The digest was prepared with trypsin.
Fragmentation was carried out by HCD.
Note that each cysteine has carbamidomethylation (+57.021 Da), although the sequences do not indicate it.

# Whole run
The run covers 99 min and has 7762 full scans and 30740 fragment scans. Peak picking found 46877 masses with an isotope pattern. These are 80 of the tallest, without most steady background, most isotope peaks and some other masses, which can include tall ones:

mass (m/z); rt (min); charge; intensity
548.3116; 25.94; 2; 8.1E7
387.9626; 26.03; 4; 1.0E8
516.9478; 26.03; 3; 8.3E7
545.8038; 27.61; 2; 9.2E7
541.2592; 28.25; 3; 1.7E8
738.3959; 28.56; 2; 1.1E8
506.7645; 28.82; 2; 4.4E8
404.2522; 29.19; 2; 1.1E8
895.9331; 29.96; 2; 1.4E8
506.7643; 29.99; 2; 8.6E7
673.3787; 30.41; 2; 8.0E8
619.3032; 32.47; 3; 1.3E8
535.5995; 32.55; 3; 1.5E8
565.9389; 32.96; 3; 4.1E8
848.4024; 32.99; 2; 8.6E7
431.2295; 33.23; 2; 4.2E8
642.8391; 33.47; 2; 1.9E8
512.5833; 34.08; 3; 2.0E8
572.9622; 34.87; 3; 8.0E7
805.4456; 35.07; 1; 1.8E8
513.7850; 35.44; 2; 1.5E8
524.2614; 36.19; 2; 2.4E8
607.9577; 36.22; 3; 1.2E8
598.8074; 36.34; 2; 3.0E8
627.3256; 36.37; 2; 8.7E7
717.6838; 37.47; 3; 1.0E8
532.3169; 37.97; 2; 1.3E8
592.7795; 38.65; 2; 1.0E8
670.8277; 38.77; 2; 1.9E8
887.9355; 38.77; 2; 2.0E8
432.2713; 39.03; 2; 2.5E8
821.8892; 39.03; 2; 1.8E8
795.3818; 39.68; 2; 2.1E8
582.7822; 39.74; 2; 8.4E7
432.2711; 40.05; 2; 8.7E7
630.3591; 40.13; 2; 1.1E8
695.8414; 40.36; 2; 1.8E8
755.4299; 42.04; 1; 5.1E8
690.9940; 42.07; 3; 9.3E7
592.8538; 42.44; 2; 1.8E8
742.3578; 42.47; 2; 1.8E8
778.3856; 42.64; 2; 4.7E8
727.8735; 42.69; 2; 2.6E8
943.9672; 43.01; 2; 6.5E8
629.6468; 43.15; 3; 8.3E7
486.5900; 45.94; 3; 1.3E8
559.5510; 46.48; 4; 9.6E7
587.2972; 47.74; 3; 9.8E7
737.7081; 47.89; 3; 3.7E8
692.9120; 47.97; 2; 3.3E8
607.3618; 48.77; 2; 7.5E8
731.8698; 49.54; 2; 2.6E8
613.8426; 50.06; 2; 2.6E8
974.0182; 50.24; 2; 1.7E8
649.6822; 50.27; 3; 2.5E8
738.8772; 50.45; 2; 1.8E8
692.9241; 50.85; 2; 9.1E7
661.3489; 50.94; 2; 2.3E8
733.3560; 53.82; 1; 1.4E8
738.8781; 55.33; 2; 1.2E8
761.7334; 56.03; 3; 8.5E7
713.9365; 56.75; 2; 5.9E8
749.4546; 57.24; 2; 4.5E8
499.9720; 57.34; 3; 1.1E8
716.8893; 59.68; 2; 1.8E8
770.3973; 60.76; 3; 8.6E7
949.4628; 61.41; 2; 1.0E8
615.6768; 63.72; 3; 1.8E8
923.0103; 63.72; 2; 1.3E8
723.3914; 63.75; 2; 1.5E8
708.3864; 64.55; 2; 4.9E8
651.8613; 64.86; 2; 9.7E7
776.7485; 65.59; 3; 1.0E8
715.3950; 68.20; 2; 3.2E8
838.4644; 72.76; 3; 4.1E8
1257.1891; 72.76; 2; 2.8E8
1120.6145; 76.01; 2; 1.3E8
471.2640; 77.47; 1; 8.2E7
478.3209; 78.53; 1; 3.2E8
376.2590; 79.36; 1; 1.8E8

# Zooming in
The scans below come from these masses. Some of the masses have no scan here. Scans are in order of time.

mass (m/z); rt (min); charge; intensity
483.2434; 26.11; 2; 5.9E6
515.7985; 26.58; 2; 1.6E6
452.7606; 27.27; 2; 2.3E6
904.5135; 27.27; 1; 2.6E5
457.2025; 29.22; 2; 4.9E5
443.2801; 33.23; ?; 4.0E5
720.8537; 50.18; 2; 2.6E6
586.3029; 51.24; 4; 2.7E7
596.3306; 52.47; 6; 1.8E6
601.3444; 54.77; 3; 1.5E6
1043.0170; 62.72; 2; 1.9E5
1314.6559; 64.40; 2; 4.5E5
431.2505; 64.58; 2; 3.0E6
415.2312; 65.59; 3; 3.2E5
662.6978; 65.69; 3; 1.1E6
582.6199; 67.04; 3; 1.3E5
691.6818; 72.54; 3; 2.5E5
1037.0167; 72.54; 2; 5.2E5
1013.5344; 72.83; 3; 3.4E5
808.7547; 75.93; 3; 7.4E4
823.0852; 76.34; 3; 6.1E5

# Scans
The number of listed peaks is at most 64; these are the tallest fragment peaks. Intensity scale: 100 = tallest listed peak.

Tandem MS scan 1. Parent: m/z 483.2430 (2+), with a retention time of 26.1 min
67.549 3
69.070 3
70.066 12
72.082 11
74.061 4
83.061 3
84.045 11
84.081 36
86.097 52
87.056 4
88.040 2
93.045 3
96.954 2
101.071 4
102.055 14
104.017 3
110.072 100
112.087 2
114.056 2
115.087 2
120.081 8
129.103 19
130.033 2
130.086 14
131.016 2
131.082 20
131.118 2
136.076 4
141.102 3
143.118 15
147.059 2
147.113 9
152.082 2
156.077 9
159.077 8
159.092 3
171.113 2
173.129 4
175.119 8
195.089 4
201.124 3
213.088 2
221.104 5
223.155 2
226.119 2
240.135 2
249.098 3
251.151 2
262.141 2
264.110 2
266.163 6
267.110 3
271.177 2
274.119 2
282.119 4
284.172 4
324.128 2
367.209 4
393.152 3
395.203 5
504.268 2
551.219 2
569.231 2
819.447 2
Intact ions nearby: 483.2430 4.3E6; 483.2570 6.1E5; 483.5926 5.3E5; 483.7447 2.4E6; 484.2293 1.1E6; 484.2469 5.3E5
Leading candidate: SAEHGSLHK (low, 50%)
Matched peaks:
mz,ion
147.11,y1
284.17,y2
159.08,b2
569.23,b6
129.10,y1-H2O
130.09,y1-NH3
266.16,y2-H2O
395.20,y7-H2O²⁺
551.22,b6-H2O
131.08,a2
173.13,SL-CO internal
195.09,HG internal
201.12,SL internal
223.16,LH-CO internal
249.10,EH-H2O internal
251.15,LH internal
264.11,HGS-H2O internal
267.11,EH internal
282.12,HGS internal
324.13,EHG internal
84.05,immonium E-H2O
84.08,immonium K-NH3
86.10,immonium L/I
102.06,immonium E
110.07,immonium H

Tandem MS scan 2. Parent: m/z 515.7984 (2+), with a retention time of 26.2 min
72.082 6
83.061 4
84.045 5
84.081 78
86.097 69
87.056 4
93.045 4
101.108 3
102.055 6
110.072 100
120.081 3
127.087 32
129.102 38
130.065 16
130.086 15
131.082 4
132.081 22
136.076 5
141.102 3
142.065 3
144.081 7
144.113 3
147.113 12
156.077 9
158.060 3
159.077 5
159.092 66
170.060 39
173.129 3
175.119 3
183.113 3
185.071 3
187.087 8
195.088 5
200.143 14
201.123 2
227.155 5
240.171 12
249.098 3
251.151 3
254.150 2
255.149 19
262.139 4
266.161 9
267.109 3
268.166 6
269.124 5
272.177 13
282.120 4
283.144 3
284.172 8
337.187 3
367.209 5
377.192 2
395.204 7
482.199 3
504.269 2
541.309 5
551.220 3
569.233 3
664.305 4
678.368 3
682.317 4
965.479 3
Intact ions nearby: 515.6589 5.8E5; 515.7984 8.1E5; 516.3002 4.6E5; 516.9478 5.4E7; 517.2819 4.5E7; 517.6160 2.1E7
Leading candidate: KLREEIDK (low, 55%)
Matched peaks:
mz,ion
147.11,y1
262.14,y2
504.27,y4
395.20,y6²⁺
129.10,y1-H2O
130.09,y1-NH3
101.11,a1
84.05,immonium E-H2O
84.08,immonium K-NH3
86.10,immonium L/I
102.06,immonium E

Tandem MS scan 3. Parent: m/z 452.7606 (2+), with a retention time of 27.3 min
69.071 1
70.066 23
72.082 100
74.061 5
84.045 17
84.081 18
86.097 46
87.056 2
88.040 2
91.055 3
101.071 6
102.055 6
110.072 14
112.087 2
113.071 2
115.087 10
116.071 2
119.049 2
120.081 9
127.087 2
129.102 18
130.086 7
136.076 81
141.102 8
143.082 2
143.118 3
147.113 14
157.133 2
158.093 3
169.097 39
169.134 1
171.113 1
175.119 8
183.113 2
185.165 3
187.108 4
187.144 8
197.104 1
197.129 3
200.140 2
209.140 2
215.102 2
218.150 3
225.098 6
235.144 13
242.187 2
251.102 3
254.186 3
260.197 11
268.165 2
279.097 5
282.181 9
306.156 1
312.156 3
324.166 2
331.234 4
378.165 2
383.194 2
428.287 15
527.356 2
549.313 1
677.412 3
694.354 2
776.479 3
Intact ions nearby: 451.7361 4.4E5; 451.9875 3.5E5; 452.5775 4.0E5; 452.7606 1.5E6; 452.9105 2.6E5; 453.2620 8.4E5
Leading candidate: VYDVPAIK (high, 98%)
Matched peaks:
mz,ion
147.11,y1
260.20,y2
331.23,y3
428.29,y4
527.36,y5
378.17,b3
129.10,y1-H2O
130.09,y1-NH3
242.19,y2-H2O
235.14,a2
141.10,PA-CO internal
169.10,PA internal
169.13,VP-CO internal
187.11,DV-CO internal
197.13,VP internal
215.10,DV internal
251.10,YD-CO internal
268.17,VPA internal
279.10,YD internal
282.18,PAI internal
312.16,DVP internal
383.19,DVPA internal
70.07,immonium P
72.08,immonium V
84.08,immonium K-NH3
86.10,immonium L/I
88.04,immonium D
136.08,immonium Y

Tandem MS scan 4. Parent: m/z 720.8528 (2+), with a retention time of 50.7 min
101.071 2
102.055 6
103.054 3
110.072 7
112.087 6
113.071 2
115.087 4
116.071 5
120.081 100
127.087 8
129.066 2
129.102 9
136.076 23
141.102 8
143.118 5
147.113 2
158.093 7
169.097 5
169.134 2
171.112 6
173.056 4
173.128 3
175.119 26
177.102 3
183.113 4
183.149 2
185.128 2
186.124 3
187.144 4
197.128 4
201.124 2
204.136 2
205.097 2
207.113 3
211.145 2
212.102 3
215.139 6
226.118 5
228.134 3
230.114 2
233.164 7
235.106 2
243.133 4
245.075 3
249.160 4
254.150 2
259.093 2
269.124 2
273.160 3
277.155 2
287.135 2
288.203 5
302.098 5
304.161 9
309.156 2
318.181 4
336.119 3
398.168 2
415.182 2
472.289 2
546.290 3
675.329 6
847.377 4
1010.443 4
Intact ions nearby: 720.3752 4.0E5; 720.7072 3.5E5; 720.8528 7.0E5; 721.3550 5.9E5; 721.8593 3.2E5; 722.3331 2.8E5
Leading candidate: LGFIYGDELEER (high, 99%)
Matched peaks:
mz,ion
175.12,y1
304.16,y2
546.29,y4
675.33,y5
847.38,y7
1010.44,y8
171.11,b2
318.18,b3
158.09,y1-NH3
287.14,y2-NH3
143.12,a2
173.06,GD internal
177.10,GF-CO internal
205.10,GF internal
215.14,EL-CO internal
243.13,EL internal
245.08,DE internal
249.16,IY-CO internal
259.09,EE internal
277.16,IY internal
302.10,GDE internal
336.12,YGD internal
415.18,GDEL internal
102.06,immonium E
112.09,immonium R-NH3
120.08,immonium F
136.08,immonium Y

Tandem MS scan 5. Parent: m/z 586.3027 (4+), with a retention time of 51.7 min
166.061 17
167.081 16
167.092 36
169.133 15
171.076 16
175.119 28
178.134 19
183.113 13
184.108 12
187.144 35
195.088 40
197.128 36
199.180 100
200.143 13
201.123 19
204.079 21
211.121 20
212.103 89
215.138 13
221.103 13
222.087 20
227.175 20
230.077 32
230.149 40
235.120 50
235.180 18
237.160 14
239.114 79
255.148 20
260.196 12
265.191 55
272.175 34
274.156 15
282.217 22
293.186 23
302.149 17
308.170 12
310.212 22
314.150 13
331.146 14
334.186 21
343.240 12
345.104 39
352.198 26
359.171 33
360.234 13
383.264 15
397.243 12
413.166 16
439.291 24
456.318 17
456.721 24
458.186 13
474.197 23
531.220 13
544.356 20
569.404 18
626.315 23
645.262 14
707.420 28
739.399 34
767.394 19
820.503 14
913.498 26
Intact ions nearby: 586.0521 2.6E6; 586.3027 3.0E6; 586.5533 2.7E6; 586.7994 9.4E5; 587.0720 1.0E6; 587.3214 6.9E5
Leading candidate: no reliable match

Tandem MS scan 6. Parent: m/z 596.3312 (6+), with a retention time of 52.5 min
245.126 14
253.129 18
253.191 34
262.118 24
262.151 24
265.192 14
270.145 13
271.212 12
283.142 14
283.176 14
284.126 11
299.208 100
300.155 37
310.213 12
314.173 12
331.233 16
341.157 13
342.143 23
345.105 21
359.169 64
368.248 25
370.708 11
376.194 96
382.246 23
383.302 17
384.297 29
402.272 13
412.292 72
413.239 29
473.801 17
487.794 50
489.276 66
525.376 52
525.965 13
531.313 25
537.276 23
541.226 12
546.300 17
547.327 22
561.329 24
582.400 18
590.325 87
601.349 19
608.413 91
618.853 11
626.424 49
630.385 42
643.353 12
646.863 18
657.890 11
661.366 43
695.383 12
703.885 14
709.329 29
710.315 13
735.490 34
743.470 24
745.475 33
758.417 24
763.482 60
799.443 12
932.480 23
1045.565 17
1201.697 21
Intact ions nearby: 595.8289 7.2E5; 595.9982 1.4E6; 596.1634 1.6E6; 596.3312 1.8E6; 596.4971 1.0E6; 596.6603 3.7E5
Leading candidate: unassigned

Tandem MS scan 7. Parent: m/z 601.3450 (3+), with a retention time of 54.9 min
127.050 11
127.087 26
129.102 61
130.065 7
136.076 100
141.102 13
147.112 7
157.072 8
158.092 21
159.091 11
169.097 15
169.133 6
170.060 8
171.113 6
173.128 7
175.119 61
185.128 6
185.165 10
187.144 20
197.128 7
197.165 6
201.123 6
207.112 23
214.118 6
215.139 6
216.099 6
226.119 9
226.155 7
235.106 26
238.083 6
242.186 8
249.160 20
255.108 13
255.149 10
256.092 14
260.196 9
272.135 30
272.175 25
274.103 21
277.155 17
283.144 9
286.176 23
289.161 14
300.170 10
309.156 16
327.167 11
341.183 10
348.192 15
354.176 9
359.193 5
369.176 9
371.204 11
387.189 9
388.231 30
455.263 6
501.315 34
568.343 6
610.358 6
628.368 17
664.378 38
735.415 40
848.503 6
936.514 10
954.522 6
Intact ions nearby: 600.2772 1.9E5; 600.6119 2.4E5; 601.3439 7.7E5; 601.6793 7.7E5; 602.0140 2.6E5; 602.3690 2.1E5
Leading candidate: GDTIKLPAGTIAYLVNR (high, 99%)
Matched peaks:
mz,ion
175.12,y1
289.16,y2
388.23,y3
501.32,y4
664.38,y5
735.42,y6
848.50,y7
274.10,b3
387.19,b4
628.37,b6
954.52,b10
158.09,y1-NH3
272.14,y2-NH3
371.20,y3-NH3
256.09,b3-H2O
369.18,b4-H2O
610.36,b6-H2O
936.51,b10-H2O
359.19,a4
141.10,PA-CO internal
169.10,PA internal
185.13,IA internal
187.14,TI-CO internal
197.13,TI-H2O internal
207.11,AY-CO internal
214.12,VN internal
215.14,TI internal
226.12,PAG internal
235.11,AY internal
242.19,IK internal
249.16,YL-CO internal
277.16,YL internal
286.18,TIA internal
327.17,PAGT internal
348.19,IAY internal
136.08,immonium Y

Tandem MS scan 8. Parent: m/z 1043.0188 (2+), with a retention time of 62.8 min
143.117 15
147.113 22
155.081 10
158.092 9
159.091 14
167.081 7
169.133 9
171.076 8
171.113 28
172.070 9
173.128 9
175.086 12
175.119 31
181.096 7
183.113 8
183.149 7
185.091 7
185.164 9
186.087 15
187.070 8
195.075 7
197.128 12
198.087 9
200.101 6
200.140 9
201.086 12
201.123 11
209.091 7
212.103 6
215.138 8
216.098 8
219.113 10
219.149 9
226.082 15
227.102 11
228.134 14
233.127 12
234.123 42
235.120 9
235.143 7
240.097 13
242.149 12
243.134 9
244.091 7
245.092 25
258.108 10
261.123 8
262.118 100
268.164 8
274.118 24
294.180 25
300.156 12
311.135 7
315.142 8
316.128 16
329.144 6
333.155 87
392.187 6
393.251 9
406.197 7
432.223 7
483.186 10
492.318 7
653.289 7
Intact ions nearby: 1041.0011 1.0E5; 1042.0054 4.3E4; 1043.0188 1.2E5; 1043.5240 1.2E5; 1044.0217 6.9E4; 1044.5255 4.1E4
Leading candidate: NFAVAEQAGNEGLEYVVFK (fairly high, 90%)
Matched peaks:
mz,ion
147.11,y1
294.18,y2
393.25,y3
492.32,y4
262.12,b2
333.16,b3
432.22,b4
245.09,b2-NH3
315.14,b3-H2O
316.13,b3-NH3
234.12,a2
242.15,AVA internal
300.16,VAE internal
311.14,AEQ-H2O internal
329.14,AEQ internal
406.20,LEY internal

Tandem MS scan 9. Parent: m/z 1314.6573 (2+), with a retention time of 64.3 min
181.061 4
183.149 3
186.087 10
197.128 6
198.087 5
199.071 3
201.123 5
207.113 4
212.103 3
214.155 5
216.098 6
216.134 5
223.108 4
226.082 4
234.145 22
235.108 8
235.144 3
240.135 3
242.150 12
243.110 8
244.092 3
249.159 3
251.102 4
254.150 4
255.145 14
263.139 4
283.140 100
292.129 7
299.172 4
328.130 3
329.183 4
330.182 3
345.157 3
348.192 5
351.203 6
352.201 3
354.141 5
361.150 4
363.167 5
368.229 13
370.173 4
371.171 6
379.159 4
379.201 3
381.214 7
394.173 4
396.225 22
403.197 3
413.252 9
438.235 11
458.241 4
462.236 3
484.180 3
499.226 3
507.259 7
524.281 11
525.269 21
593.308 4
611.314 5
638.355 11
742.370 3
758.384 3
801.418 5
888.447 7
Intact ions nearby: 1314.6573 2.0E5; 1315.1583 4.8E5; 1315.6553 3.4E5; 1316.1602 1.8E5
Leading candidate: PGQLQSFLLSGNQNQQSYLSGFSK (high, 99%)
Matched peaks:
mz,ion
234.15,y2
381.21,y3
438.24,y4
525.27,y5
638.36,y6
801.42,y7
888.45,y8
283.14,b3
396.23,b4
524.28,b5
611.31,b6
758.38,b7
216.13,y2-H2O
379.20,b4-NH3
507.26,b5-NH3
593.31,b6-H2O
255.15,a3
368.23,a4
186.09,GQ internal
198.09,QS-H2O internal
201.12,LS internal
207.11,SF-CO internal
214.16,QL-CO internal
216.10,QS internal
223.11,SY-CO internal
235.11,SF internal
242.15,QL internal
243.11,NQ internal
251.10,SY internal
292.13,SGF internal
299.17,GQL internal
329.18,LQS internal
330.18,SFL-H2O internal
345.16,QSF-H2O internal
348.19,SFL internal
361.15,QSY-H2O internal
363.17,QSF internal
371.17,QNQ internal
379.16,QSY internal
499.23,QNQQ internal

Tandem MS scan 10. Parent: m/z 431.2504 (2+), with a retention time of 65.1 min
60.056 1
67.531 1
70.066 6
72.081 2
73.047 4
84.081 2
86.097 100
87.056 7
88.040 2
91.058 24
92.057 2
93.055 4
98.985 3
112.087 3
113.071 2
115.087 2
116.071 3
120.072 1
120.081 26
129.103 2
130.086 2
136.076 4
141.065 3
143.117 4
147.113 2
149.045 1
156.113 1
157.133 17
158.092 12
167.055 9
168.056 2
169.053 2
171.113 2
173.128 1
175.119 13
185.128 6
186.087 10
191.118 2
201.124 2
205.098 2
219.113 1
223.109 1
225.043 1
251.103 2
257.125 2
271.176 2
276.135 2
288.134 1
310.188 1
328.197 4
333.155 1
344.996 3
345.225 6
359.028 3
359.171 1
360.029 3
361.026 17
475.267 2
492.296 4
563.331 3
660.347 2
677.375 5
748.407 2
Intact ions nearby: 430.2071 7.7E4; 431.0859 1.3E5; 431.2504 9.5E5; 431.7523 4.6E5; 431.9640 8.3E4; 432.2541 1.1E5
Leading candidate: LANAFGLR (high, 99%)
Matched peaks:
mz,ion
175.12,y1
345.23,y3
492.30,y4
563.33,y5
677.38,y6
748.41,y7
185.13,b2
158.09,y1-NH3
328.20,y3-NH3
475.27,y4-NH3
660.35,y6-NH3
157.13,a2
271.18,a3
143.12,GL-CO internal
171.11,GL internal
186.09,AN internal
191.12,AF-CO internal
205.10,FG internal
219.11,AF internal
257.13,ANA internal
276.14,AFG internal
333.16,NAF internal
86.10,immonium L/I
87.06,immonium N
112.09,immonium R-NH3
120.08,immonium F

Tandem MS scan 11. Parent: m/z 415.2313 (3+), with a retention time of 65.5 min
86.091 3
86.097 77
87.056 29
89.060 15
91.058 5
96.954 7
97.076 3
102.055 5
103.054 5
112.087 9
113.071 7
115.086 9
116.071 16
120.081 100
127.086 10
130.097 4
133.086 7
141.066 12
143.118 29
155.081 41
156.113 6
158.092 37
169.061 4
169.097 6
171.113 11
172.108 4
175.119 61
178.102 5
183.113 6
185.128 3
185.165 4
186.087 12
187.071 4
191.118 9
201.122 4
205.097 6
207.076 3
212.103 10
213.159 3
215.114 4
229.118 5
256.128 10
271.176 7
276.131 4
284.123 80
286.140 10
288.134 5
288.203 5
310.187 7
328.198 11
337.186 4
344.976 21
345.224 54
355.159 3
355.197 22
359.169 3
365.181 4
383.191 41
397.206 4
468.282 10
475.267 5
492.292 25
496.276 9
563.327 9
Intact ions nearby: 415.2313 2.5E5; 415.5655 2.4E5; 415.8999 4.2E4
Compared with scan 10, the neutral mass is about 382.19 Da heavier. The peaks in common include scan 10's y1, y3, y4 and y5.
Leading candidate: PGEVLANAFGLR (high, 99%)
Matched peaks:
mz,ion
175.12,y1
288.20,y2
345.22,y3
492.29,y4
563.33,y5
155.08,b2
284.12,b3
383.19,b4
496.28,b5
158.09,y1-NH3
271.18,y2-NH3
328.20,y3-NH3
475.27,y4-NH3
365.18,b4-H2O
127.09,a2
256.13,a3
355.20,a4
468.28,a5
143.12,GL-CO internal
169.06,GE-H2O internal
171.11,GL internal
185.13,LA internal
185.17,VL-CO internal
186.09,AN internal
187.07,GE internal
201.12,EV-CO internal
205.10,FG internal
213.16,VL internal
229.12,EV internal
286.14,GEV internal
86.10,immonium L/I
87.06,immonium N
102.06,immonium E
112.09,immonium R-NH3
120.08,immonium F

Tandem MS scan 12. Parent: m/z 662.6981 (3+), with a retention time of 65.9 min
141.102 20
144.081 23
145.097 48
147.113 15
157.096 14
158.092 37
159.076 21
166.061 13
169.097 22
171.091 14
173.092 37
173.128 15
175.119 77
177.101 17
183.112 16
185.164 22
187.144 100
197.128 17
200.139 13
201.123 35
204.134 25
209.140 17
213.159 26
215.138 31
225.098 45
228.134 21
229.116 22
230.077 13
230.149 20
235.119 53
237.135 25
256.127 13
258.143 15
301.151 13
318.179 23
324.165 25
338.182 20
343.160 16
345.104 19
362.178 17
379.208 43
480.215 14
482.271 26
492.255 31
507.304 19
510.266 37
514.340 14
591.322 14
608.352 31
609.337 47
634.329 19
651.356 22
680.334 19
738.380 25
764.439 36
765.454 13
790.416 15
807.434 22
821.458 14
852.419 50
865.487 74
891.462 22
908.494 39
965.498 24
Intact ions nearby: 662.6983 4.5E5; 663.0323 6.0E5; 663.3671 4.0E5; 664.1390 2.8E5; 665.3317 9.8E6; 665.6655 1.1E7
Leading candidate: unknown

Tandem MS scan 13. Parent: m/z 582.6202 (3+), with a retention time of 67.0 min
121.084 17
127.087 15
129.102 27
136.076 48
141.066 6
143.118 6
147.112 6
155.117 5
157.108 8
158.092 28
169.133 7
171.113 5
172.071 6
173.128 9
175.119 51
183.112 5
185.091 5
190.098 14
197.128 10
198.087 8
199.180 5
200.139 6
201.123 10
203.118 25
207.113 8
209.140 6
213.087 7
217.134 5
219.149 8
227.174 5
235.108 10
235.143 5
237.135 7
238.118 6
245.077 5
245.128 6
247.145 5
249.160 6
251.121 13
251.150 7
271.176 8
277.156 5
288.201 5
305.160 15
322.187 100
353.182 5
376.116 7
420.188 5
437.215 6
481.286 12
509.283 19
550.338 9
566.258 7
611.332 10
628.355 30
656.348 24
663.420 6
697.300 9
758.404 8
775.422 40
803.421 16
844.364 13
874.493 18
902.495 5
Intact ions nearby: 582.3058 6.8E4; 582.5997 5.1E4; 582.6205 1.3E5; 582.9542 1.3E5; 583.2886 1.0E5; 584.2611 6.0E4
Leading candidate: RPPSAFFVFMEDFR (high, 99%)
Matched peaks:
mz,ion
175.12,y1
322.19,y2
437.22,y3
566.26,y4
697.30,y5
844.36,y6
509.28,b5
656.35,b6
803.42,b7
902.50,b8
157.11,y1-H2O
158.09,y1-NH3
305.16,y2-NH3
420.19,y3-NH3
237.14,b2-NH3
481.29,a5
628.36,a6
775.42,a7
874.49,a8
353.18,PPSA internal
376.12,MED internal

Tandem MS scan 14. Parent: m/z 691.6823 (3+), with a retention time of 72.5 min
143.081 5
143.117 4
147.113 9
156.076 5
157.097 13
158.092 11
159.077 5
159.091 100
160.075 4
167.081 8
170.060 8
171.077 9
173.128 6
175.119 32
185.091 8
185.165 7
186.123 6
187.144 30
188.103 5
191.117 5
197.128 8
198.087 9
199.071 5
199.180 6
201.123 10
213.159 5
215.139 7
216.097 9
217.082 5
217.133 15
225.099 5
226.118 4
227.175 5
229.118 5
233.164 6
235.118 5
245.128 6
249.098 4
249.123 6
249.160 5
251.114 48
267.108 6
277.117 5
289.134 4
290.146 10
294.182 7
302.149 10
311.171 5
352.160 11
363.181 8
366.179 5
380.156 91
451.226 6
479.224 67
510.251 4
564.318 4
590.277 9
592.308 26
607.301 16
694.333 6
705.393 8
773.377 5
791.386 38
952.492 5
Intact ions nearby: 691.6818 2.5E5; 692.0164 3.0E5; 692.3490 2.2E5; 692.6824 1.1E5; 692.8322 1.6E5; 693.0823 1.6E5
Leading candidate: (+42.01)-AHEVILLDYWPSPFGMR (high, 99%)
Matched peaks:
mz,ion
175.12,y1
363.18,y3
510.25,y4
607.30,y5
694.33,y6
791.39,y7
251.11,b2
380.16,b3
479.22,b4
592.31,b5
705.39,b6
158.09,y1-NH3
289.13,y2-NH3
590.28,y5-NH3
773.38,y7-H2O
352.16,a3
451.23,a4
564.32,a5
157.10,PS-CO internal
167.08,PS-H2O internal
185.09,PS internal
185.17,VI-CO internal
199.18,IL-CO internal
201.12,EV-CO internal
213.16,VI internal
217.13,PF-CO internal
227.18,IL internal
229.12,EV internal
245.13,PF internal
249.10,HE-H2O internal
267.11,HE internal
302.15,PFG internal
366.18,HEV internal
159.09,immonium W

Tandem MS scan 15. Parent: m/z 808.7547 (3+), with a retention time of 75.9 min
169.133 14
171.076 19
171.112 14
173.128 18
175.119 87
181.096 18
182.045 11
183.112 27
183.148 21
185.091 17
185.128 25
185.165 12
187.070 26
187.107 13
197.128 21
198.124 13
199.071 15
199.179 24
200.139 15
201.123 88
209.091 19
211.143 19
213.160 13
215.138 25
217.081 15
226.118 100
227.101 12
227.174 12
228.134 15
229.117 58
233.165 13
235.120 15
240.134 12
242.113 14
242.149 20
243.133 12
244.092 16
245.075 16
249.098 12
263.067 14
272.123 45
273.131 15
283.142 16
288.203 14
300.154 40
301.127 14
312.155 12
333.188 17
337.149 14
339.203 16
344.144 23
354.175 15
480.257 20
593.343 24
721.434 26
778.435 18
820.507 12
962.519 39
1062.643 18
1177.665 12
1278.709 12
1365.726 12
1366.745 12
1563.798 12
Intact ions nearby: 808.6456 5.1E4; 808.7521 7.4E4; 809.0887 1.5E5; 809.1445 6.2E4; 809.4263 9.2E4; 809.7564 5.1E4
Leading candidate: GVDLDALLDM(+15.99)STDELVKLFSAR (fairly high, 90%)
Matched peaks:
mz,ion
175.12,y1
333.19,y3
480.26,y4
593.34,y5
721.43,y6
820.51,y7
1062.64,y9
1177.67,y10
1278.71,y11
1365.73,y12
272.12,b3
1563.80,y14-CH4SO
300.15,LDA internal
344.14,DLD internal

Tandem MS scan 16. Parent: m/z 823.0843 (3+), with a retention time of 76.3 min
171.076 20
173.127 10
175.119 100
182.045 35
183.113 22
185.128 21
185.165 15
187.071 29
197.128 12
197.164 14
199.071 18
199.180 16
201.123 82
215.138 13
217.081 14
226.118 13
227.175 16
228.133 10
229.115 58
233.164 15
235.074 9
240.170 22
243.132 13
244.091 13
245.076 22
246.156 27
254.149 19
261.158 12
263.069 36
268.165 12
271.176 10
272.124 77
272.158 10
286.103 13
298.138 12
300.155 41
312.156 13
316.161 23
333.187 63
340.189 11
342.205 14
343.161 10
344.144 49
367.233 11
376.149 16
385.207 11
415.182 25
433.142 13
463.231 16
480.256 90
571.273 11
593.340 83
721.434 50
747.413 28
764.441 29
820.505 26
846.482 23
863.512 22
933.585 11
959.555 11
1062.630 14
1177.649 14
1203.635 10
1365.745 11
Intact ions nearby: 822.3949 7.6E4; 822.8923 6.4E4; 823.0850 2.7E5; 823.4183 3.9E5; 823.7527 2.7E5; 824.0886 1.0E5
Leading candidate: unidentified

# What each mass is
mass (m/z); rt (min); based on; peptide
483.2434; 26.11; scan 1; SAEHGSLHK (only a guess)
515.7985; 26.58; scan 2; KLREEIDK (uncertain)
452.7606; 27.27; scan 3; VYDVPAIK
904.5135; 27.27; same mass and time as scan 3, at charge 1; VYDVPAIK
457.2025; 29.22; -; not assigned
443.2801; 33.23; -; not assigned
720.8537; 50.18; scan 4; LGFIYGDELEER
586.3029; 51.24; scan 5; not assigned
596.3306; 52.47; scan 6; not assigned
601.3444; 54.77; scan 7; GDTIKLPAGTIAYLVNR
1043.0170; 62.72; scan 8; NFAVAEQAGNEGLEYVVFK
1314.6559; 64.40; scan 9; PGQLQSFLLSGNQNQQSYLSGFSK
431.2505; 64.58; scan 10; LANAFGLR
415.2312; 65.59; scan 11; PGEVLANAFGLR
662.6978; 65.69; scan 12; not assigned
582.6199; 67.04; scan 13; RPPSAFFVFMEDFR
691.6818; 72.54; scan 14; (+42.01)-AHEVILLDYWPSPFGMR
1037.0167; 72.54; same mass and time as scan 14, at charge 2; (+42.01)-AHEVILLDYWPSPFGMR
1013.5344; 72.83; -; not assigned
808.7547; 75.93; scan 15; GVDLDALLDM(+15.99)STDELVKLFSAR
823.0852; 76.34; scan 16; not assigned